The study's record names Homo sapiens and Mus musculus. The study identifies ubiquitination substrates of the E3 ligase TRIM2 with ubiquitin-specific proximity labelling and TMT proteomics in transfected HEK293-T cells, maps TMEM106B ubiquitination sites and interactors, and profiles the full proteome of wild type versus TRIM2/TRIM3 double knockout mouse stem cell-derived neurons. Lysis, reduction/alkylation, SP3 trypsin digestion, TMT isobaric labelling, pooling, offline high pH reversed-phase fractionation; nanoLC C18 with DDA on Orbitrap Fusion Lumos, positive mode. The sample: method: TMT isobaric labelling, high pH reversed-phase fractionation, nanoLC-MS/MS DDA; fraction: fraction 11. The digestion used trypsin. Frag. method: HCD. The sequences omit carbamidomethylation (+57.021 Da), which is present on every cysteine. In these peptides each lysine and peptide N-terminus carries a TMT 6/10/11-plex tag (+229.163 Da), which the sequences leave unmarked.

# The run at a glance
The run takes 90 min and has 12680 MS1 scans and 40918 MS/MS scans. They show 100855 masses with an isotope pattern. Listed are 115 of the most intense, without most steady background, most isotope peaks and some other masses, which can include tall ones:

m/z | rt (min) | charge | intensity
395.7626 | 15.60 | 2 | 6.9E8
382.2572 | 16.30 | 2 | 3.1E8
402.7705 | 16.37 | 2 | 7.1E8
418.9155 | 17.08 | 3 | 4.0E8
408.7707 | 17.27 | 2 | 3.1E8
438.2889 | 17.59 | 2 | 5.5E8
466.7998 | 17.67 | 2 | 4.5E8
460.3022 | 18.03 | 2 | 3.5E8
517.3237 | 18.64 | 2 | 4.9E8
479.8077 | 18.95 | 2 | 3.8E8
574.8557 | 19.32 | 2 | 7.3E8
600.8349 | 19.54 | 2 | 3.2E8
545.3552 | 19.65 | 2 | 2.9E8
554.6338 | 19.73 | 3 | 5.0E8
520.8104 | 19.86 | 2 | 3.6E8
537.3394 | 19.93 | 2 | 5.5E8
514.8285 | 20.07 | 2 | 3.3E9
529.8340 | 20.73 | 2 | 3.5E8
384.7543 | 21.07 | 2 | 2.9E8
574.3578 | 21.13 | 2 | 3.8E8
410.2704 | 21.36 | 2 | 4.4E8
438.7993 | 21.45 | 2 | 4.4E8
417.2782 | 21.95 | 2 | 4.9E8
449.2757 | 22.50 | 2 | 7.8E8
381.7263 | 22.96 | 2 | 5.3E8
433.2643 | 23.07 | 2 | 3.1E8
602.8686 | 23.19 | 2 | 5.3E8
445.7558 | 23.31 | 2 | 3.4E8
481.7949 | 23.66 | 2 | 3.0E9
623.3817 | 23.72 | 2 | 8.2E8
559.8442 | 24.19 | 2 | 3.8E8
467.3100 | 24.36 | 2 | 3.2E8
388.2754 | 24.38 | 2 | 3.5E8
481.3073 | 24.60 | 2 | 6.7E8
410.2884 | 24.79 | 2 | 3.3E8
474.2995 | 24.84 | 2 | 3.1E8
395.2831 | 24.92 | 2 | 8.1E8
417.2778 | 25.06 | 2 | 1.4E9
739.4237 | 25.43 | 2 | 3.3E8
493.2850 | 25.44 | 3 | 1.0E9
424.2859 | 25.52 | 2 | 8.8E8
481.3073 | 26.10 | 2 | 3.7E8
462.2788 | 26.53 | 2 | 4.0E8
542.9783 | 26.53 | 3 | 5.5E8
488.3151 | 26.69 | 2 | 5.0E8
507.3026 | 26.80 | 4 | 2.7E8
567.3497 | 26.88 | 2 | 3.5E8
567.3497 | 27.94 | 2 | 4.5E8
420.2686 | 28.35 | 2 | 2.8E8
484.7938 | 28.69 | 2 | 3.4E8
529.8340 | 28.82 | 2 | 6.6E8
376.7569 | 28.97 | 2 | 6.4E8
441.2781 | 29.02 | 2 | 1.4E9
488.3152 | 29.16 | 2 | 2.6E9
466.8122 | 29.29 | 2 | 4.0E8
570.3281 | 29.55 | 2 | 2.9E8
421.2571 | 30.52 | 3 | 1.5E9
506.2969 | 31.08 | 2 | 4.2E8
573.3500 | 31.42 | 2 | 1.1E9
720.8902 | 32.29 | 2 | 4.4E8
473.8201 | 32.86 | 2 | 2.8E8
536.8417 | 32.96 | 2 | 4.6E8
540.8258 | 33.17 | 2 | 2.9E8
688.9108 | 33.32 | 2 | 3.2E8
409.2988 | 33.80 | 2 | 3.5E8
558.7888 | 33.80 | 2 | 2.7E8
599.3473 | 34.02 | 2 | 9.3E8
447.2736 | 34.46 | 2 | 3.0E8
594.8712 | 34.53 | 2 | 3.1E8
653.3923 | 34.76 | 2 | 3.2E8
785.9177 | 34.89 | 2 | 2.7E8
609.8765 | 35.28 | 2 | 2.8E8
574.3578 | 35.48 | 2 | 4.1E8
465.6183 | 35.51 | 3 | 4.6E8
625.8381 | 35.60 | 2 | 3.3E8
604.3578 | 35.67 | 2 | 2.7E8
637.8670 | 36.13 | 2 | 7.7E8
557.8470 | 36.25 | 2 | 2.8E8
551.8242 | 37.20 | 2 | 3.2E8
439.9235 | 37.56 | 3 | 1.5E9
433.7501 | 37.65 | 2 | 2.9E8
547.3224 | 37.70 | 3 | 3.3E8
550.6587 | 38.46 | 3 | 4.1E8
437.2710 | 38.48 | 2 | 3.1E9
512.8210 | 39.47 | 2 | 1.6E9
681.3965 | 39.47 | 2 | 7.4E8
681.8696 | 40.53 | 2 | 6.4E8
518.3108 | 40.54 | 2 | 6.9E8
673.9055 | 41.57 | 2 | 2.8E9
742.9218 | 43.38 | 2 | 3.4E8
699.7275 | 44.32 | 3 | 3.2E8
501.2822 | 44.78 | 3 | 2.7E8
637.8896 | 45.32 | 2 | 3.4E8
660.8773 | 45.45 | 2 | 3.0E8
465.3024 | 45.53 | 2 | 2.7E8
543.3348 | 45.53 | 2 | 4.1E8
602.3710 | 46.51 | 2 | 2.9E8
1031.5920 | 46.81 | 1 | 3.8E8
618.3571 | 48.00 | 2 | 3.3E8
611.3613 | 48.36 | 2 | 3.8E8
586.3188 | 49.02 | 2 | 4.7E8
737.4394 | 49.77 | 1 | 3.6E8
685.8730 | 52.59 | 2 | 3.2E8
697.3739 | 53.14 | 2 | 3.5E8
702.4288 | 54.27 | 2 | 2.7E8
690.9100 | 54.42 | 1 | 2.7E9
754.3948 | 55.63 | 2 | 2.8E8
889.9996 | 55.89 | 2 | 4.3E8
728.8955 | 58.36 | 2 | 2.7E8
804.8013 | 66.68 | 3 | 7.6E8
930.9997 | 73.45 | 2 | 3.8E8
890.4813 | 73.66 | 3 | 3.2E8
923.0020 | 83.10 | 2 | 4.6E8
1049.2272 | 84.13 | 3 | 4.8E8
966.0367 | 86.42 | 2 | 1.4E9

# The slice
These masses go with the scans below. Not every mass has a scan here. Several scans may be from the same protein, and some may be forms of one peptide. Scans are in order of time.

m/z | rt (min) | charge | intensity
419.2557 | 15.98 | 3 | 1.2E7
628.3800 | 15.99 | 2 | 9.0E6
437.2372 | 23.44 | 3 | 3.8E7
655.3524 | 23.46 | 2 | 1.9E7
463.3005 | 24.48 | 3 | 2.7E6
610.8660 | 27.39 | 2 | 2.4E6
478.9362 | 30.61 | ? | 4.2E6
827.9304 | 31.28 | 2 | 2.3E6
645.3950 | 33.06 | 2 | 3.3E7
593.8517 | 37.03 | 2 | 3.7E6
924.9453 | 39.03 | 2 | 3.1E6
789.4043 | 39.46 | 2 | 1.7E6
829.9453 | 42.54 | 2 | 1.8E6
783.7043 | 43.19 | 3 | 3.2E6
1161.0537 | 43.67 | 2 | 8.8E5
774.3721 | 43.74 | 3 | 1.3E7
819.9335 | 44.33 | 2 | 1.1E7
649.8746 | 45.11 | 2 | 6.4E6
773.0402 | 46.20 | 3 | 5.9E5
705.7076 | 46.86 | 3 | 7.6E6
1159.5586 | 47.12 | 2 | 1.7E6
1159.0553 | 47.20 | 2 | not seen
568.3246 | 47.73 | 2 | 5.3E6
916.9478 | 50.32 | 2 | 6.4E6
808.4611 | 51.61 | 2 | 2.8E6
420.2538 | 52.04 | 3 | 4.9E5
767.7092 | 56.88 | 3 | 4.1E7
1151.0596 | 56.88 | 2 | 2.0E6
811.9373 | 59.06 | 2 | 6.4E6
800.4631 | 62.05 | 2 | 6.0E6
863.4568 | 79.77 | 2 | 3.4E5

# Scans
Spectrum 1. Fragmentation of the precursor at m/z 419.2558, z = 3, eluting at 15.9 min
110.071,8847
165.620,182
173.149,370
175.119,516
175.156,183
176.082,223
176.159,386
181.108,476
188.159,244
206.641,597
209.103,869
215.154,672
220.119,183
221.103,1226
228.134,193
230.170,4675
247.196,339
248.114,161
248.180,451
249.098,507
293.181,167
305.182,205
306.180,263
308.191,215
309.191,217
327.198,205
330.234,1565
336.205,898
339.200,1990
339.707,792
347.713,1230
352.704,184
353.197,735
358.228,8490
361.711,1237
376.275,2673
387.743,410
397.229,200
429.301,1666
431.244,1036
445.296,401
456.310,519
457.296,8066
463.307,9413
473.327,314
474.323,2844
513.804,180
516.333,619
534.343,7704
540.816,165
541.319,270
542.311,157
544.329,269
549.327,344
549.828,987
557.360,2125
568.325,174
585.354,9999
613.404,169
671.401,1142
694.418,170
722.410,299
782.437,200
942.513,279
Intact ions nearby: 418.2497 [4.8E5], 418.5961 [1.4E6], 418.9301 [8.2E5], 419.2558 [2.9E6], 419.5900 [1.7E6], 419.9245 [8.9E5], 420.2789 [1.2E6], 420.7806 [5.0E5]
Identified fragments: 376.28 y1, 463.31 y2, 534.34 y3, 671.40 y4, 336.21 y4 2+, 358.23 b1, 457.30 b2, 585.35 b3, 722.41 b4, 361.71 b4 2+, 397.23 b5 2+, 445.30 y2-H2O, 516.33 y3-H2O, 327.20 y4-H2O 2+, 782.44 y5-NH3, 568.33 b3-NH3, 352.70 b4-H2O 2+, 353.20 b4-NH3 2+, 330.23 a1, 429.30 a2, 557.36 a3, 694.42 a4, 181.11 internal HA-CO, 209.10 internal HA, 228.13 internal VQ, 110.07 imm. H, 230.17 whole tag
Best hit: QVQHASK
Conf.: secure, 99%
Other contenders: none close

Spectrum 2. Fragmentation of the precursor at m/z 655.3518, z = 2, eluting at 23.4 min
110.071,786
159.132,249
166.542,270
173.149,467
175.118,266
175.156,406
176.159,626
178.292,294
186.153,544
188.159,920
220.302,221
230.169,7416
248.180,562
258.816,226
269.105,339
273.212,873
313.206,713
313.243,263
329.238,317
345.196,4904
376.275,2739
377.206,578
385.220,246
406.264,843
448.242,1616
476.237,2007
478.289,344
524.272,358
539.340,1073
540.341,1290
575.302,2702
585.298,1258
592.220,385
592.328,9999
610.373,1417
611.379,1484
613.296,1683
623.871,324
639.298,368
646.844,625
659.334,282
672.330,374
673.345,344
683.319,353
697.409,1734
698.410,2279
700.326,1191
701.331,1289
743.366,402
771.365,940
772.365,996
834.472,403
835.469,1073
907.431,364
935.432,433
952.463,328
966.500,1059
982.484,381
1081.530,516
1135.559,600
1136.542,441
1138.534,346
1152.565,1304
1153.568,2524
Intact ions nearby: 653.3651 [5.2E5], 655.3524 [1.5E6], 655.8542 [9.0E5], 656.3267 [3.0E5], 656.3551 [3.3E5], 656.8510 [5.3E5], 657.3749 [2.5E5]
Identified fragments: 376.28 y1, 539.34 y2, 610.37 y3, 697.41 y4, 834.47 y5, 345.20 b1, 476.24 b2, 613.30 b3, 700.33 b4, 771.37 b5, 448.24 a2, 585.30 a3, 672.33 a4, 743.37 a5, 646.84 p-NH3 2+, 110.07 imm. H, 230.17 whole tag
Best hit: DMHSAYK
Conf.: secure, 99%
Other contenders: none close

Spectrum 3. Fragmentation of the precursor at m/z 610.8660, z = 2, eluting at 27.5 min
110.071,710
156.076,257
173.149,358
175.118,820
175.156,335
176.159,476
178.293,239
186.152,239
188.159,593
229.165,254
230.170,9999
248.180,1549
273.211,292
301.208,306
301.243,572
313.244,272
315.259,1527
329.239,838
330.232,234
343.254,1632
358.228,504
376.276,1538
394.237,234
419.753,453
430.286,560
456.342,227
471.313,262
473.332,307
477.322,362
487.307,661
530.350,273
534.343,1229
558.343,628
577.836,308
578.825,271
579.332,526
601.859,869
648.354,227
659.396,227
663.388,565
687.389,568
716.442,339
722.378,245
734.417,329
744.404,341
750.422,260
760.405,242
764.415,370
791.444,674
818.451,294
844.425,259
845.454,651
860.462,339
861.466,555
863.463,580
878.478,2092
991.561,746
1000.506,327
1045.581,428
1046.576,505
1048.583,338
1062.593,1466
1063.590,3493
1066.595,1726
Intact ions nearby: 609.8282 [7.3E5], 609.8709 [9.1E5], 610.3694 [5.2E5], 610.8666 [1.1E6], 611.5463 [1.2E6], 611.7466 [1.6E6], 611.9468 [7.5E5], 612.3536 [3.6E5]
Identified fragments: 376.28 y1, 477.32 y2, 534.34 y3, 663.39 y4, 734.42 y5, 791.44 y6, 878.48 y7, 343.25 b1, 430.29 b2, 487.31 b3, 558.34 b4, 687.39 b5, 744.40 b6, 845.45 b7, 860.46 y7-H2O, 315.26 a1, 530.35 a4, 659.40 a5, 601.86 p-H2O 2+, 230.17 whole tag
Best hit: ISGAEGTK
Conf.: secure, 99%
Other contenders: none close

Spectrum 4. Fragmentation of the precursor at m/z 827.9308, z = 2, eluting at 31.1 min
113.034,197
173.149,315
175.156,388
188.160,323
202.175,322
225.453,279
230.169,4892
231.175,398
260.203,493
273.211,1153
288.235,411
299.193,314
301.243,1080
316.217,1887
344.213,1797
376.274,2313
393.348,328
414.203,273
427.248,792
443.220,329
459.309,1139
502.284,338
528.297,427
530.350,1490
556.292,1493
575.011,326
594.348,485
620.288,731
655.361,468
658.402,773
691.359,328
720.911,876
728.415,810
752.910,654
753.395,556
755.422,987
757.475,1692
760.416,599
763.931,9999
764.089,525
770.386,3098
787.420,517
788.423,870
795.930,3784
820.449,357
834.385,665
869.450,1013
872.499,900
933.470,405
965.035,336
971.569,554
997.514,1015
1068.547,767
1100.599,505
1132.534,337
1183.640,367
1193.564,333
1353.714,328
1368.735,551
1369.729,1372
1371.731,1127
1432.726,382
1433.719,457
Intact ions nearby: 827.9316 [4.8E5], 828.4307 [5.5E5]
Identified fragments: 376.27 y1, 594.35 y3, 344.21 b1, 620.29 b3, 834.39 b5, 459.31 y2-CH4SO, 530.35 y3-CH4SO, 757.48 y5-CH4SO, 872.50 y6-CH4SO, 971.57 y7-CH4SO, 427.25 b2-CH4SO, 556.29 b3-CH4SO, 655.36 b4-CH4SO, 770.39 b5-CH4SO, 869.45 b6-CH4SO, 997.51 b7-CH4SO, 1068.55 b8-CH4SO, 316.22 a1, 795.93 p-CH4SO 2+, 230.17 whole tag
Best hit: NM[Oxidation]EVDVQAM[Oxidation]K
Conf.: probable, 90%
Other contenders: none close

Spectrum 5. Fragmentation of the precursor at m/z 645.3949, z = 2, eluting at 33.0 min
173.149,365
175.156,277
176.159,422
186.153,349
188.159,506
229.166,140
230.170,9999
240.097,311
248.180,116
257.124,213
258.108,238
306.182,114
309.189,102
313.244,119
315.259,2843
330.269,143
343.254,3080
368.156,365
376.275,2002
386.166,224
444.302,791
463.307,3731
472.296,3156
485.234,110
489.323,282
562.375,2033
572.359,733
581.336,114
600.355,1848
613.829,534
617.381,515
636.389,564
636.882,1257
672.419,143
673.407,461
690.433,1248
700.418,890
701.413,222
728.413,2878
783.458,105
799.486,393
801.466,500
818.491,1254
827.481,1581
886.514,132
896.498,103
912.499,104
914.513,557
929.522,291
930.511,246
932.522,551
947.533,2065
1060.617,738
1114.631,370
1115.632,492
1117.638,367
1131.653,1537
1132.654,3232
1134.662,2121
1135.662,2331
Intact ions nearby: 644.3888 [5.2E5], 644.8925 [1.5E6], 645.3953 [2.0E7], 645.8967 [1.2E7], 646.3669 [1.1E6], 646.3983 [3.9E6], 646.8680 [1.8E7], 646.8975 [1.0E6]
Identified fragments: 376.28 y1, 463.31 y2, 562.38 y3, 690.43 y4, 818.49 y5, 947.53 y6, 343.25 b1, 472.30 b2, 600.36 b3, 728.41 b4, 827.48 b5, 914.51 b6, 672.42 y4-H2O, 673.41 y4-NH3, 801.47 y5-NH3, 929.52 y6-H2O, 930.51 y6-NH3, 896.50 b6-H2O, 315.26 a1, 444.30 a2, 572.36 a3, 700.42 a4, 799.49 a5, 886.51 a6, 636.39 p-H2O 2+, 636.88 p-NH3 2+, 240.10 internal EQ-H2O, 257.12 internal QQ, 258.11 internal EQ, 368.16 internal EQQ-H2O, 386.17 internal EQQ, 485.23 internal EQQV, 230.17 whole tag
Best hit: IEQQVSK
Conf.: secure, 99%
Other contenders: none close

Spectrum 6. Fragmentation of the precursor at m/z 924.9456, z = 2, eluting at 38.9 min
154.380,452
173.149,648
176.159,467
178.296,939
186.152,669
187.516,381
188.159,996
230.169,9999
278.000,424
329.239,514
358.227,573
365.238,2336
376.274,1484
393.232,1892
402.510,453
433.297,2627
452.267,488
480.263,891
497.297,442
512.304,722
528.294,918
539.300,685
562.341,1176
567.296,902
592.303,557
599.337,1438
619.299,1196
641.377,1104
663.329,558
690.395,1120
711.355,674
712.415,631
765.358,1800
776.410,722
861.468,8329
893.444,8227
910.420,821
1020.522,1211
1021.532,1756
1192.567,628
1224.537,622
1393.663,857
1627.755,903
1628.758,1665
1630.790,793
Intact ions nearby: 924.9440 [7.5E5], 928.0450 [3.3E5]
Identified fragments: 376.27 y1, 433.30 y2, 562.34 y3, 690.40 y4, 1020.52 y7, 393.23 b1, 480.26 b2, 567.30 b3, 765.36 b5-CH4SO, 365.24 a1, 452.27 a2, 539.30 a3, 230.17 whole tag
Best hit: YSSM[Oxidation]DGSWQEGK
Conf.: secure, 99%
Other contenders: none close

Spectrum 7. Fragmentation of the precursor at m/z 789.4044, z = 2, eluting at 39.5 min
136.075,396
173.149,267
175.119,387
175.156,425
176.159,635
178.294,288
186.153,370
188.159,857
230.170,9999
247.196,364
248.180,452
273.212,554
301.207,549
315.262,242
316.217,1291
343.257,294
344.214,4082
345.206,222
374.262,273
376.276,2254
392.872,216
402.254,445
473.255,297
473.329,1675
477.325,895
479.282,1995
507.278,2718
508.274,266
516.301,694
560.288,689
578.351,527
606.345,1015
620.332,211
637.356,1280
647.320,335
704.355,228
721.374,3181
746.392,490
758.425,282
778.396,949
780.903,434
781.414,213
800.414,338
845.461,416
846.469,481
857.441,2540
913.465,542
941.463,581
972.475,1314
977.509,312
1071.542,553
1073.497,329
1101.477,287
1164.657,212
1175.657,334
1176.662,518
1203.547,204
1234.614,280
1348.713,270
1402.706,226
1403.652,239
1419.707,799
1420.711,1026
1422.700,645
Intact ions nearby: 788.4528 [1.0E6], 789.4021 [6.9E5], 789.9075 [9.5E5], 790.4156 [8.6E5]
Identified fragments: 376.28 y1, 477.33 y2, 637.36 y3, 800.41 y4, 857.44 y5, 972.48 y6, 1071.54 y7, 1234.61 y8, 344.21 b1, 507.28 b2, 606.35 b3, 721.37 b4, 778.40 b5, 941.46 b6, 620.33 y3-NH3, 704.36 b4-NH3, 316.22 a1, 479.28 a2, 578.35 a3, 913.47 a6, 780.90 p-NH3 2+, 136.08 imm. Y, 230.17 whole tag
Best hit: NYVN[Deamidated]GYCTK
Conf.: secure, 99%
Other contenders: none close

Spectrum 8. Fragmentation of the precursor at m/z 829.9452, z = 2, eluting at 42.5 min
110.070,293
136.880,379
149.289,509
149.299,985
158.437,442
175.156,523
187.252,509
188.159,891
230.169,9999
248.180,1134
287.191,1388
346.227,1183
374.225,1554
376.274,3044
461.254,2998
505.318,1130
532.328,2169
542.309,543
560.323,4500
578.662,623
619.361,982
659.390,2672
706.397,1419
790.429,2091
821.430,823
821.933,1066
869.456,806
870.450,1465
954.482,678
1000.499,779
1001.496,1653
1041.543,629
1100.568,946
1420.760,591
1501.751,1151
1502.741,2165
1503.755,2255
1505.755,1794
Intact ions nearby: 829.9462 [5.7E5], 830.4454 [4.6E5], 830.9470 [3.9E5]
Identified fragments: 376.27 y1, 505.32 y2, 619.36 y3, 706.40 y4, 869.46 y5, 1000.50 y6, 287.19 b1, 374.23 b2, 461.25 b3, 560.32 b4, 659.39 b5, 790.43 b6, 542.31 b4-H2O, 346.23 a2, 532.33 a4, 821.43 p-NH3 2+, 230.17 whole tag, 821.93 p-NH3 2+ isotope
Best hit: GSSVVMYSNEK
Conf.: secure, 99%
Other contenders: none close

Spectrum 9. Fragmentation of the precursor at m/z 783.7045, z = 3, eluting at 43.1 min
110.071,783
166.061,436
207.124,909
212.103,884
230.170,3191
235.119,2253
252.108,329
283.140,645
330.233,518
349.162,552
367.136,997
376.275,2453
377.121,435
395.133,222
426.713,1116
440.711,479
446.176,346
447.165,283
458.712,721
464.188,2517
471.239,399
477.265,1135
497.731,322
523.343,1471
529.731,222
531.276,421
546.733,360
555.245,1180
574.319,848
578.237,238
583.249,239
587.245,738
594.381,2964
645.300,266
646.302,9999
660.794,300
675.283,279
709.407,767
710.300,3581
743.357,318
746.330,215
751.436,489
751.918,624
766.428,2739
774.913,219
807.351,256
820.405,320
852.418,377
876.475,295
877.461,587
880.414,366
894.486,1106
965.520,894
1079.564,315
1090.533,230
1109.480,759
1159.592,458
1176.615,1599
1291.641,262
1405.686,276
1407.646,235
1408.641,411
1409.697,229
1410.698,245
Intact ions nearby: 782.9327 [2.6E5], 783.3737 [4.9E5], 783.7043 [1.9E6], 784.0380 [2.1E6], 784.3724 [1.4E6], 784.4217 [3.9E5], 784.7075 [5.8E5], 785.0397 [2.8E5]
Identified fragments: 376.28 y1, 523.34 y2, 594.38 y3, 709.41 y4, 766.43 y5, 894.49 y6, 965.52 y7, 1079.56 y8, 1176.62 y9, 1291.64 y10, 1405.69 y11, 820.41 y13 2+, 710.30 b3, 807.35 b4, 529.73 b6 2+, 587.25 b7 2+, 876.48 y6-H2O, 877.46 y6-NH3, 531.28 y8-H2O 2+, 1159.59 y9-NH3, 646.30 b3-CH4SO, 743.36 b4-CH4SO, 880.41 b5-CH4SO, 1109.48 b7-CH4SO, 578.24 b7-H2O 2+, 283.14 internal PNA, 349.16 internal PHN, 367.14 internal HND, 464.19 internal DPHN, 583.25 internal PNAQGD, 675.28 internal PHNDPN, 110.07 imm. H, 230.17 whole tag
Best hit: M[Oxidation]W[Dioxidation]DPHNDPNAQGDAFK
Conf.: probable, 90%
Other contenders: none close

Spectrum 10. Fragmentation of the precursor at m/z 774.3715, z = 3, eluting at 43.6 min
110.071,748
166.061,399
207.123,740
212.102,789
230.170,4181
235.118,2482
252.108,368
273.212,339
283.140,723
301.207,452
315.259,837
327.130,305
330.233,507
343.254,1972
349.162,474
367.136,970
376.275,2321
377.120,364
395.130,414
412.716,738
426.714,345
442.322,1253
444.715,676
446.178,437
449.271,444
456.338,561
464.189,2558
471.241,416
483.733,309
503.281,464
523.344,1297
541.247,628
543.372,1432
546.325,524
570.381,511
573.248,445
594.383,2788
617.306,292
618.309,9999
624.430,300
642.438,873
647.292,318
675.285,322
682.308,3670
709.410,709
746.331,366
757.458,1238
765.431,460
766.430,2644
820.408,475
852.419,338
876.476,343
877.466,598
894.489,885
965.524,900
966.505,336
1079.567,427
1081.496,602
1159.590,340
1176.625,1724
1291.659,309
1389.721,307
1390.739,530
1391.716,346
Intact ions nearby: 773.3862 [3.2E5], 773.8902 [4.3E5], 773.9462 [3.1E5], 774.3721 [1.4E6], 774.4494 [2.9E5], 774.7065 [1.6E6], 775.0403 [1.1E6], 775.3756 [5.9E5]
Relative to scan 9, the neutral mass is about 28.00 Da lighter. Recurring here: that scan's y4, y5, y6, y7, y8, y9, y10 and y13 2+. Shifted by that mass, divided by the ion's charge: scan 9's b3 to 682.31, b7 2+ to 573.25.
Identified fragments: 376.28 y1, 523.34 y2, 594.38 y3, 709.41 y4, 766.43 y5, 894.49 y6, 965.52 y7, 1079.57 y8, 1176.63 y9, 1291.66 y10, 820.41 y13 2+, 682.31 b3, 573.25 b7 2+, 876.48 y6-H2O, 877.47 y6-NH3, 1159.59 y9-NH3, 503.28 b2-CH4SO, 618.31 b3-CH4SO, 852.42 b5-CH4SO, 1081.50 b7-CH4SO, 283.14 internal PNA, 327.13 internal NDP, 349.16 internal PHN, 367.14 internal HND, 464.19 internal DPHN, 675.29 internal PHNDPN, 110.07 imm. H, 230.17 whole tag
Best hit: M[Oxidation]W[Trp->Kynurenin]DPHNDPNAQGDAFK
Conf.: probable, 90%
Other contenders: none close

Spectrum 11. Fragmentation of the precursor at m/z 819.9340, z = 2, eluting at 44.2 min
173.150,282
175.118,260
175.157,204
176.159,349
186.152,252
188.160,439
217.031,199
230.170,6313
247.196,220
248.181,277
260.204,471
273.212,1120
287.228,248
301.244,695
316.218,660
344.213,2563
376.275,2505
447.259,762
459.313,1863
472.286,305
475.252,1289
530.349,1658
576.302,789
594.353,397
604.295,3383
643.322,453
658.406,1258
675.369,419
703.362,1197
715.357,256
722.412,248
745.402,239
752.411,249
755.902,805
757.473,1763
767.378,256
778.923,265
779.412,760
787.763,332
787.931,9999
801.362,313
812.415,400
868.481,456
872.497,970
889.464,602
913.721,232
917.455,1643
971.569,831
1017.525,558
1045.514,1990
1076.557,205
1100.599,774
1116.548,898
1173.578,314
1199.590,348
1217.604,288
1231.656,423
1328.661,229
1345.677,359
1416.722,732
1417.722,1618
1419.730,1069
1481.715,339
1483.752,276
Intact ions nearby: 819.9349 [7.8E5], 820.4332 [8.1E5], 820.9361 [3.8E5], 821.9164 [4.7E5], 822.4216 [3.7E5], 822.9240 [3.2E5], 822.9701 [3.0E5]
Relative to scan 4, the neutral mass is about 15.99 Da lighter. Shared peaks include that scan's b1, y1 and y3. Shifted by that mass: scan 4's b3 to 604.30.
Identified fragments: 376.28 y1, 594.35 y3, 722.41 y4, 344.21 b1, 475.25 b2, 604.30 b3, 703.36 b4, 917.46 b6, 1045.51 b7, 1116.55 b8, 459.31 y2-CH4SO, 530.35 y3-CH4SO, 658.41 y4-CH4SO, 757.47 y5-CH4SO, 872.50 y6-CH4SO, 971.57 y7-CH4SO, 1231.66 y9-CH4SO, 801.36 b5-NH3, 1199.59 b9-CH4SO, 316.22 a1, 447.26 a2, 576.30 a3, 675.37 a4, 889.46 a6, 1017.53 a7, 787.93 p-CH4SO 2+, 230.17 whole tag
Best hit: NMEVDVQAM[Oxidation]K
Conf.: secure, 99%
Other contenders: none close

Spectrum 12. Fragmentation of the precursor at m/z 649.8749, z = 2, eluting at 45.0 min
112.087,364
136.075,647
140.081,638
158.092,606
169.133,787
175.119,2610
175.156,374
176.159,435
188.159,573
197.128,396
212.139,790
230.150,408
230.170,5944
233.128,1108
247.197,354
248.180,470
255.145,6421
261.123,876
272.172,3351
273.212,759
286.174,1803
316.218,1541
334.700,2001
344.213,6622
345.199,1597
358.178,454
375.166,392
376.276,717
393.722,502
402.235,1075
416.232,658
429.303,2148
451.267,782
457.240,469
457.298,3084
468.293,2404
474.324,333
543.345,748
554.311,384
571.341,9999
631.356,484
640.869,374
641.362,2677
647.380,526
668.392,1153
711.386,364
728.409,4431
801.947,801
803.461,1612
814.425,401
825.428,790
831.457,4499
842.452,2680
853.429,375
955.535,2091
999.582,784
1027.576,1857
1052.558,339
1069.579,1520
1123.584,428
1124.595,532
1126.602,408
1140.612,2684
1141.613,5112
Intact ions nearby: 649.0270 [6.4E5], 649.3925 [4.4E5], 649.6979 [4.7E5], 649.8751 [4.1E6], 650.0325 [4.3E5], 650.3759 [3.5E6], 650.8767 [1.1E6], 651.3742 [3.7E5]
Identified fragments: 175.12 y1, 272.17 y2, 468.29 y4, 631.36 y5, 728.41 y6, 842.45 y7, 955.54 y8, 344.21 b1, 457.30 b2, 571.34 b3, 668.39 b4, 831.46 b5, 1027.58 b7, 158.09 y1-NH3, 255.15 y2-NH3, 451.27 y4-NH3, 711.39 y6-NH3, 825.43 y7-NH3, 554.31 b3-NH3, 814.43 b5-NH3, 316.22 a1, 429.30 a2, 543.35 a3, 803.46 a5, 999.58 a7, 640.87 p-H2O 2+, 641.36 p-NH3 2+, 169.13 internal PV-CO, 197.13 internal PV, 233.13 internal PY-CO, 261.12 internal PY, 358.18 internal PYP, 375.17 internal NPY, 112.09 imm. R-NH3, 136.08 imm. Y, 230.17 whole tag
Best hit: NINPYPVPR
Conf.: secure, 99%
Other contenders: none close

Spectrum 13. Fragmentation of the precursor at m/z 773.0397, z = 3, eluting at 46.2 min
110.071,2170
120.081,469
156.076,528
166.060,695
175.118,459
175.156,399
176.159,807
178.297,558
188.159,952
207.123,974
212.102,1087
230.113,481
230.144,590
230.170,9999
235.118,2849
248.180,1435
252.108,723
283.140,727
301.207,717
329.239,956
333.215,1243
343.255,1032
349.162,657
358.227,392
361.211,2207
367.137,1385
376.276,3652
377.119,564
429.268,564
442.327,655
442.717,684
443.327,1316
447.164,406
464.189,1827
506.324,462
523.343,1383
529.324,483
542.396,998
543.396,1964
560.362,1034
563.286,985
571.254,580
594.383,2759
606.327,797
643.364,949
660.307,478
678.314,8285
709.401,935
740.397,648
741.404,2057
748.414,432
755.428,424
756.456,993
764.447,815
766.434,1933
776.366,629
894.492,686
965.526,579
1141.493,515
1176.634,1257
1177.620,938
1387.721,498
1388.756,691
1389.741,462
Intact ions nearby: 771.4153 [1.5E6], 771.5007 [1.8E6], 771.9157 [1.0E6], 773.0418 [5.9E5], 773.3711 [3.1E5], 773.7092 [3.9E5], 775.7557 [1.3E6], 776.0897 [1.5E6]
Compared with scan 10, the neutral mass is about 4.00 Da lighter. The peaks in common include scan 10's y1, y2, y3, y4, y5, y6, y7 and y9. Moved by the same mass, divided by the ion's charge: that scan's b3 to 678.31, b7 2+ to 571.25.
Identified fragments: 376.28 y1, 523.34 y2, 594.38 y3, 709.40 y4, 766.43 y5, 894.49 y6, 965.53 y7, 1176.63 y9, 563.29 b2, 678.31 b3, 1141.49 b7, 571.25 b7 2+, 506.32 y2-NH3, 748.41 y5-H2O, 660.31 b3-H2O, 283.14 internal PNA, 349.16 internal PHN, 367.14 internal HND, 464.19 internal DPHN, 110.07 imm. H, 120.08 imm. F, 230.17 whole tag
Best hit: M[Oxidation]WDPHNDPNAQGDAFK
Conf.: probable, 95%
Other contenders: none close

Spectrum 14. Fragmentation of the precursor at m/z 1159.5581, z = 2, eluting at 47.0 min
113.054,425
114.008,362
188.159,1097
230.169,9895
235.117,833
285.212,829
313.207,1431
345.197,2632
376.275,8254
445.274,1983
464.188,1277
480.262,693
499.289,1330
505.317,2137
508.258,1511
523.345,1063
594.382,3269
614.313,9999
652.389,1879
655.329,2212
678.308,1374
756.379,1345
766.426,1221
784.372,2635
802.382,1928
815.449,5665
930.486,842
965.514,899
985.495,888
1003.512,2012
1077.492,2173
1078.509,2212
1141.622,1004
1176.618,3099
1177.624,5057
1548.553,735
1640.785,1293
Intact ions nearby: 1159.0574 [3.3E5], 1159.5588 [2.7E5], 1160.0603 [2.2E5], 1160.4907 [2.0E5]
Identified fragments: 376.28 y1, 523.35 y2, 594.38 y3, 766.43 y5, 965.51 y7, 1176.62 y9, 678.31 b3, 499.29 b2-CH4SO, 614.31 b3-CH4SO, 1077.49 b7-CH4SO, 464.19 internal DPHN, 230.17 whole tag, 1177.62 y9 isotope
Best hit: M[Oxidation]WDPHNDPNAQGDAFK isolated at M+1
Conf.: probable, 85%
Other contenders: none close

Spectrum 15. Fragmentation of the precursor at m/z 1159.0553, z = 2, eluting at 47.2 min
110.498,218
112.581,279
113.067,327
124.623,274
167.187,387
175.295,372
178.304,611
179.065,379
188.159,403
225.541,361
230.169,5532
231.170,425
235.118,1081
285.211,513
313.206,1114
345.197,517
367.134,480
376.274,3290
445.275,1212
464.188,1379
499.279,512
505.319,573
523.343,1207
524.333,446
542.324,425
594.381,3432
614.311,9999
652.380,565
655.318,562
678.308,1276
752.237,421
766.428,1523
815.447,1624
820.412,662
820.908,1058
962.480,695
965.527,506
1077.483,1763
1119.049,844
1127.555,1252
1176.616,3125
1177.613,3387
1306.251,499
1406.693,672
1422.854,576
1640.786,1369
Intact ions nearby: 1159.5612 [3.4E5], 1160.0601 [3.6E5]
Same neutral mass as scan 13, in a different charge state. Recurring here: that scan's b3, y1, y2, y3, y5, y7 and y9.
Identified fragments: 376.27 y1, 523.34 y2, 594.38 y3, 766.43 y5, 965.53 y7, 1176.62 y9, 820.41 y13 2+, 678.31 b3, 614.31 b3-CH4SO, 367.13 internal HND, 464.19 internal DPHN, 230.17 whole tag, 820.91 y13 2+ isotope, 1177.61 y9 isotope
Best hit: M[Oxidation]WDPHNDPNAQGDAFK
Conf.: probable, 90%
Other contenders: none close

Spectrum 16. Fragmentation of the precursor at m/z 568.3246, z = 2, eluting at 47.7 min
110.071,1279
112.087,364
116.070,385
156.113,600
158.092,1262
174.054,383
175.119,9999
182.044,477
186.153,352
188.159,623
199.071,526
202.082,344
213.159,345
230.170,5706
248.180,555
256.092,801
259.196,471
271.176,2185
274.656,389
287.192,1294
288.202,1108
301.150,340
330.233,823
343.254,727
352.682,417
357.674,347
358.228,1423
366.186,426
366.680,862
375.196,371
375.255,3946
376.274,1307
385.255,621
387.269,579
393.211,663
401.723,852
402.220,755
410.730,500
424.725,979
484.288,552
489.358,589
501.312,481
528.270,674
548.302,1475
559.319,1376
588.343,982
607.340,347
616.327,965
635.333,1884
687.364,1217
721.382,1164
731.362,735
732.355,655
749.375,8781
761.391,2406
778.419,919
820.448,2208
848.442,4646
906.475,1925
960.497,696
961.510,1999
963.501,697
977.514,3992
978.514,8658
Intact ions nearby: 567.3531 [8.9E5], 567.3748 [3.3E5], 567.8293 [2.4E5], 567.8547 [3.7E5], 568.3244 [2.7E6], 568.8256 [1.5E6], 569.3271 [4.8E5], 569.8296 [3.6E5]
Identified fragments: 175.12 y1, 288.20 y2, 387.27 y3, 501.31 y4, 588.34 y5, 778.42 y6, 287.19 b1, 358.23 b2, 548.30 b3, 635.33 b4, 749.38 b5, 848.44 b6, 158.09 y1-NH3, 271.18 y2-NH3, 484.29 y4-NH3, 761.39 y6-NH3, 731.36 b5-H2O, 732.36 b5-NH3, 259.20 a1, 330.23 a2, 607.34 a4, 721.38 a5, 820.45 a6, 559.32 p-H2O 2+, 202.08 internal SN, 213.16 internal VL, 301.15 internal SNV, 112.09 imm. R-NH3, 230.17 whole tag
Best hit: GAW[Trp->Kynurenin]SNVLR
Conf.: probable, 90%
Other contenders: none close

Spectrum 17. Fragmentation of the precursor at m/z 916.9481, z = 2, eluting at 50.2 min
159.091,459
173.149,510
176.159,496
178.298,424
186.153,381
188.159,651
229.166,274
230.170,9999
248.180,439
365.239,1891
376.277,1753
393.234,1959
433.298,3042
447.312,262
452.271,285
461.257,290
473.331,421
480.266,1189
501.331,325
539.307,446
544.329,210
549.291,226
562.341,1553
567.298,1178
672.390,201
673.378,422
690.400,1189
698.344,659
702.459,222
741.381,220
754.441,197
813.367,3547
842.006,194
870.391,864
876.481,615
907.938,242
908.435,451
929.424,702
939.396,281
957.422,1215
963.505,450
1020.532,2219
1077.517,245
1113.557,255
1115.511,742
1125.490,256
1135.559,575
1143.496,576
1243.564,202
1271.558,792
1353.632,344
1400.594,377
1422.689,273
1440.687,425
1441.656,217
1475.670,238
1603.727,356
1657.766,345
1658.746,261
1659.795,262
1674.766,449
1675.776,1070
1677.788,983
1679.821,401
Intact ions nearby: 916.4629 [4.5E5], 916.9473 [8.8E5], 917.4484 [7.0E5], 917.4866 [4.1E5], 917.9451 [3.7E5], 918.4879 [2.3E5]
Relative to scan 6, the neutral mass is about 16.00 Da lighter. Recurring here: scan 6's b1, b2, b3, y1, y2, y3, y4 and y7.
Identified fragments: 376.28 y1, 433.30 y2, 562.34 y3, 690.40 y4, 876.48 y5, 963.51 y6, 1020.53 y7, 1135.56 y8, 1353.63 y10, 393.23 b1, 480.27 b2, 567.30 b3, 698.34 b4, 813.37 b5, 870.39 b6, 957.42 b7, 1143.50 b8, 1271.56 b9, 1400.59 b10, 544.33 y3-H2O, 672.39 y4-H2O, 673.38 y4-NH3, 549.29 b3-H2O, 1125.49 b8-H2O, 365.24 a1, 452.27 a2, 539.31 a3, 929.42 a7, 1115.51 a8, 1243.56 a9, 907.94 p-H2O 2+, 908.44 p-NH3 2+, 159.09 imm. W, 230.17 whole tag
Best hit: YSSMDGSWQEGK
Conf.: secure, 99%
Other contenders: none close

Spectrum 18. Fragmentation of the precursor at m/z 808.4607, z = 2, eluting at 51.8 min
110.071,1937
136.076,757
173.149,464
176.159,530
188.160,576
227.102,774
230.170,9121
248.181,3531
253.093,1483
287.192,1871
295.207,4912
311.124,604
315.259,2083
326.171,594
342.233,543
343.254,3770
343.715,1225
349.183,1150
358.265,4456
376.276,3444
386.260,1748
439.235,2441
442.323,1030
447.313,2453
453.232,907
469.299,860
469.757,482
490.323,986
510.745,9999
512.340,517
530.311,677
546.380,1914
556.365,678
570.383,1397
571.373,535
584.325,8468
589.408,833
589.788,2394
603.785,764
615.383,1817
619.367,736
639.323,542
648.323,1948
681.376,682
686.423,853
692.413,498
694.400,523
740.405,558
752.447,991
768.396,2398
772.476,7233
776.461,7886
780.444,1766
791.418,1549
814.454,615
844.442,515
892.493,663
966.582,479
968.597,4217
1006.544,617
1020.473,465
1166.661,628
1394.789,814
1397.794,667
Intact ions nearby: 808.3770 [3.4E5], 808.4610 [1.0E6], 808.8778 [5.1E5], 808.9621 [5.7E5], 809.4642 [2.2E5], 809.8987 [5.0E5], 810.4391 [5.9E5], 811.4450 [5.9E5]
Identified fragments: 376.28 y1, 447.31 y2, 546.38 y3, 772.48 y5, 968.60 y7, 287.19 b1, 386.26 b2, 648.32 b4, 844.44 b6, 1166.66 y9-CH4SO, 469.30 b3-CH4SO, 584.33 b4-CH4SO, 681.38 b5-CH4SO, 780.44 b6-CH4SO, 1006.54 b8-CH4SO, 358.27 a2, 776.46 p-CH4SO 2+, 326.17 internal VPE, 230.17 whole tag
Best hit: GVM[Oxidation]DPVPEVAK
Conf.: secure, 99%
Other contenders: none close

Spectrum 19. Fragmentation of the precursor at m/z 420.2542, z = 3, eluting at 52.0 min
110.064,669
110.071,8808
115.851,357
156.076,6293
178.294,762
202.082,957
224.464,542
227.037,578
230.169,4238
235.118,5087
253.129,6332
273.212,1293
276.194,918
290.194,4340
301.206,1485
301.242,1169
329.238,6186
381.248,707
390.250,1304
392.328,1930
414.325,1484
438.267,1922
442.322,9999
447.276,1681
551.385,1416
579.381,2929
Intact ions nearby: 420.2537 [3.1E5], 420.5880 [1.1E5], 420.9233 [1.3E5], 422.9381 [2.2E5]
Identified fragments: no assignments
Best hit: no peptide assigned

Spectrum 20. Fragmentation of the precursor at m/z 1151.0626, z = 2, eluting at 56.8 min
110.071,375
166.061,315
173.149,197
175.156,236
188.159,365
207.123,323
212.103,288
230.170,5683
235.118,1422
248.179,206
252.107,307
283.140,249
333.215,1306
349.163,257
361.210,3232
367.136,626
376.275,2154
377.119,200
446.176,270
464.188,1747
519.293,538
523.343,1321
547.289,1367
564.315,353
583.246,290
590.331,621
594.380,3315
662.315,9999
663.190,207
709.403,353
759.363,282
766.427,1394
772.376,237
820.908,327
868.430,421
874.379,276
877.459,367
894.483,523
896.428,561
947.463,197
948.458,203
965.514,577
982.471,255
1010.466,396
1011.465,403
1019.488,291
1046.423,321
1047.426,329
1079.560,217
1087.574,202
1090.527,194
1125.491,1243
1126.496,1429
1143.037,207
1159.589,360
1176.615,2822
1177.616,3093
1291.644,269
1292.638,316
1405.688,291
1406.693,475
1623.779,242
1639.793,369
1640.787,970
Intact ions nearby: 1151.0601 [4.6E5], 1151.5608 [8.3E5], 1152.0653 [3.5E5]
Compared with scan 15, the neutral mass is about 15.99 Da lighter. The peaks in common include that scan's y1, y2, y3, y5, y7 and y9. Moved by the same mass: scan 15's b3 to 662.32.
Identified fragments: 376.28 y1, 523.34 y2, 594.38 y3, 709.40 y4, 766.43 y5, 894.48 y6, 965.51 y7, 1079.56 y8, 1176.62 y9, 1291.64 y10, 1405.69 y11, 1639.79 y13, 361.21 b1, 547.29 b2, 662.32 b3, 759.36 b4, 896.43 b5, 1010.47 b6, 1125.49 b7, 877.46 y6-NH3, 1159.59 y9-NH3, 333.22 a1, 519.29 a2, 868.43 a5, 982.47 a6, 207.12 internal PH-CO, 212.10 internal PN, 235.12 internal PH, 252.11 internal HN, 283.14 internal PNA, 349.16 internal PHN, 367.14 internal HND, 464.19 internal DPHN, 583.25 internal PNAQGD, 110.07 imm. H, 230.17 whole tag, 1011.47 b6 isotope, 1126.50 b7 isotope, 1177.62 y9 isotope, 1292.64 y10 isotope, 1406.69 y11 isotope
Best hit: MWDPHNDPNAQGDAFK
Conf.: secure, 99%
Other contenders: none close

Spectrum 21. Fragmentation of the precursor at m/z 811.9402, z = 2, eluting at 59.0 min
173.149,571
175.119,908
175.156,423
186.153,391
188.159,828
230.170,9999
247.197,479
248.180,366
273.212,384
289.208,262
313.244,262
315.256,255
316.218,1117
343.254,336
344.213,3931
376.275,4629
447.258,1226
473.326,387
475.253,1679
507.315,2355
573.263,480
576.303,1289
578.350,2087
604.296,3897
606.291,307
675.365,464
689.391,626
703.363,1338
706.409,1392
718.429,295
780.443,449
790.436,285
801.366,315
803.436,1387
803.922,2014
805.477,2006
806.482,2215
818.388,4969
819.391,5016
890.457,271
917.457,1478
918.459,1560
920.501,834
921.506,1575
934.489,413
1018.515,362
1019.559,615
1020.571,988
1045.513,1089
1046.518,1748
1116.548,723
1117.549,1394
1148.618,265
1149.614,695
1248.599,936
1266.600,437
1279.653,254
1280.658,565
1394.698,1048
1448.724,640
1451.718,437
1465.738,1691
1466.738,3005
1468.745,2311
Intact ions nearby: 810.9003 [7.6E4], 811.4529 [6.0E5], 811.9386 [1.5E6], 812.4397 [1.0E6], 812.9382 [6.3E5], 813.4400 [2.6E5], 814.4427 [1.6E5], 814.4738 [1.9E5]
Relative to scan 11, this peptide measures about 15.99 Da lighter. The peaks in common include scan 11's b1, b2, b3, b4, b6, b7, b8 and y1. Moved by the same mass: that scan's y4 to 706.41.
Identified fragments: 376.28 y1, 507.32 y2, 578.35 y3, 706.41 y4, 805.48 y5, 920.50 y6, 1019.56 y7, 1148.62 y8, 1279.65 y9, 344.21 b1, 475.25 b2, 604.30 b3, 703.36 b4, 818.39 b5, 917.46 b6, 1045.51 b7, 1116.55 b8, 689.39 y4-NH3, 801.37 b5-NH3, 316.22 a1, 447.26 a2, 576.30 a3, 675.37 a4, 230.17 whole tag, 819.39 b5 isotope, 918.46 b6 isotope
Best hit: NMEVDVQAMK
Conf.: probable, 90%
Other contenders: none close

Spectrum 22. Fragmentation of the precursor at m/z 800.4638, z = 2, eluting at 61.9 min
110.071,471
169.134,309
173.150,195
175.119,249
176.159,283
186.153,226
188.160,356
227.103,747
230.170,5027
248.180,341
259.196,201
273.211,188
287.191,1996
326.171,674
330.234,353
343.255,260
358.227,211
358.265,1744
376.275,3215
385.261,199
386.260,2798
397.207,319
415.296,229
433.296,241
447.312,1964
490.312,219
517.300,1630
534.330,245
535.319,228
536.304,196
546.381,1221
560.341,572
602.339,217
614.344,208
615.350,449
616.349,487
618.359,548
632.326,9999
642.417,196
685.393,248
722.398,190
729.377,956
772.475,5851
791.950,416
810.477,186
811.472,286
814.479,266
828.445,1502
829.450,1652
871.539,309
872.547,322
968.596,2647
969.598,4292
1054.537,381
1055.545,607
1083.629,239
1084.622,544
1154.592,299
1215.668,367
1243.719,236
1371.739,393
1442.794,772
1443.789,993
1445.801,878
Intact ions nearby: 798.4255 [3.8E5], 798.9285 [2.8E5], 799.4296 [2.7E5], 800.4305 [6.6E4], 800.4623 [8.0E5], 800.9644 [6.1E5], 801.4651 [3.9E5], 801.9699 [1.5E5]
Relative to scan 18, this peptide measures about 15.99 Da lighter. Shared peaks include scan 18's b1, b2, y1, y2, y3, y5 and y7. Shifted by that mass: that scan's b4 to 632.33, b6 to 828.45.
Identified fragments: 376.28 y1, 447.31 y2, 546.38 y3, 772.48 y5, 871.54 y6, 968.60 y7, 1083.63 y8, 287.19 b1, 386.26 b2, 517.30 b3, 632.33 b4, 729.38 b5, 828.45 b6, 1054.54 b8, 259.20 a1, 358.27 a2, 791.95 p-NH3 2+, 227.10 internal PE, 326.17 internal VPE, 397.21 internal PEVA, 230.17 whole tag, 872.55 y6 isotope
Best hit: GVMDPVPEVAK
Conf.: secure, 99%
Other contenders: none close

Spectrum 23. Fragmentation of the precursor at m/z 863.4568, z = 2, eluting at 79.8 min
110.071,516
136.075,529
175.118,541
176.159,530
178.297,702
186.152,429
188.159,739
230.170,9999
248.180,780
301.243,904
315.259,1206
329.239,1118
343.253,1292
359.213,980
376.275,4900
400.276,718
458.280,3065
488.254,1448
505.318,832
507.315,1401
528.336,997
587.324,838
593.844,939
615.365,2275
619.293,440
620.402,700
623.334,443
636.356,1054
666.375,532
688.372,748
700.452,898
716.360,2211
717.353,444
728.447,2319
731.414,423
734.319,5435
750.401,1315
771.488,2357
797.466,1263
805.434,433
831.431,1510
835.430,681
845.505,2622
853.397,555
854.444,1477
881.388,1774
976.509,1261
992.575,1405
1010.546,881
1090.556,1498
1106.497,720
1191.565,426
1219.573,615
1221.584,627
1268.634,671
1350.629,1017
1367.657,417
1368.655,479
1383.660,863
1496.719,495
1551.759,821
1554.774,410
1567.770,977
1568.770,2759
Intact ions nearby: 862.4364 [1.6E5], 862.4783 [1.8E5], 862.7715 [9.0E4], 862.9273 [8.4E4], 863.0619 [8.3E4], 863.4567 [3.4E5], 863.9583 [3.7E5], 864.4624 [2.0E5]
Identified fragments: 376.28 y1, 505.32 y2, 636.36 y3, 750.40 y4, 1010.55 y6, 1268.63 y8, 1383.66 y9, 343.25 b1, 458.28 b2, 587.32 b3, 716.36 b4, 976.51 b6, 1090.56 b7, 1221.58 b8, 1350.63 b9, 315.26 a1, 688.37 a4, 854.44 p-H2O 2+, 230.17 whole tag
Best hit: LDEEFLNMEK
Conf.: secure, 99%
Other contenders: none close

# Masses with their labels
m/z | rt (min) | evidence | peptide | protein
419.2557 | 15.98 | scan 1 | QVQHASK | Slc25a4 (or a close relative)
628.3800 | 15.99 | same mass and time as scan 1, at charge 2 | QVQHASK | Slc25a4 (or a close relative)
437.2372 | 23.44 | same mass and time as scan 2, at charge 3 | DMHSAYK | Snrnp70
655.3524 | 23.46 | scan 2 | DMHSAYK | Snrnp70
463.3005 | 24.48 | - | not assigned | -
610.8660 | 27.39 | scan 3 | ISGAEGTK | Sh3gl3
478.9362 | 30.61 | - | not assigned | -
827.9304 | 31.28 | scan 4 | NM[Oxidation]EVDVQAM[Oxidation]K | Sgpl1
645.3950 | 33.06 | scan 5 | IEQQVSK | Sgpl1
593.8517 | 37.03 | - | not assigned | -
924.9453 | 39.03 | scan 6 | YSSM[Oxidation]DGSWQEGK | Sgpl1
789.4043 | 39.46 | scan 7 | NYVN[Deamidated]GYCTK | Sgpl1
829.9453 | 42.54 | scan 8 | GSSVVMYSNEK | Sgpl1
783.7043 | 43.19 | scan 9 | M[Oxidation]W[Dioxidation]DPHNDPNAQGDAFK | Snrnp70
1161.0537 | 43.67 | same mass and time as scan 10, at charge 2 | M[Oxidation]W[Trp->Kynurenin]DPHNDPNAQGDAFK | Snrnp70
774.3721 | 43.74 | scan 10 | M[Oxidation]W[Trp->Kynurenin]DPHNDPNAQGDAFK | Snrnp70
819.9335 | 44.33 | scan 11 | NMEVDVQAM[Oxidation]K | Sgpl1
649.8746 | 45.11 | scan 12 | NINPYPVPR | Ecsit
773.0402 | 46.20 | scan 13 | M[Oxidation]WDPHNDPNAQGDAFK | Snrnp70
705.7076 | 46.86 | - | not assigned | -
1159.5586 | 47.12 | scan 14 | M[Oxidation]WDPHNDPNAQGDAFK isolated at M+1 | Snrnp70
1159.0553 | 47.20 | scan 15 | M[Oxidation]WDPHNDPNAQGDAFK | Snrnp70
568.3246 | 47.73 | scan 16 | GAW[Trp->Kynurenin]SNVLR | Slc25a4 (or a close relative)
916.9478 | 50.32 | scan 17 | YSSMDGSWQEGK | Sgpl1
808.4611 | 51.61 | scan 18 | GVM[Oxidation]DPVPEVAK | Sgpl1
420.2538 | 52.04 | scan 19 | not assigned | -
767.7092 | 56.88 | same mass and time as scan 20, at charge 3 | MWDPHNDPNAQGDAFK | Snrnp70
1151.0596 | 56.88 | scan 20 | MWDPHNDPNAQGDAFK | Snrnp70
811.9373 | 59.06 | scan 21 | NMEVDVQAMK | Sgpl1
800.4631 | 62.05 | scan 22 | GVMDPVPEVAK | Sgpl1
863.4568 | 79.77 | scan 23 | LDEEFLNMEK | Sh3gl3

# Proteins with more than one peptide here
- Scans 1 and 16: 2 peptides of ADP/ATP translocase 1 (Slc25a4, P48962). These scans cover residues 37-43 and 273-280 of its 298 residues. Each could also come from a close relative.
- Scans 2, 9, 10, 13, 14, 15 and 20: 2 peptides of U1 small nuclear ribonucleoprotein 70 kDa (Snrnp70, Q62376). These scans cover residues 88-103 and 156-162 of its 448 residues.
- Scans 3 and 23: 2 peptides of Endophilin-A3 (Sh3gl3, Q62421). These scans cover residues 21-38 of its 347 residues.
- Scans 4, 5, 6, 7, 8, 11, 17, 18, 21 and 22: 6 peptides of Sphingosine-1-phosphate lyase 1 (Sgpl1, Q8R0X7). These scans cover residues 28-36, 88-94, 133-144, 264-273, 293-303 and 360-370 of its 568 residues.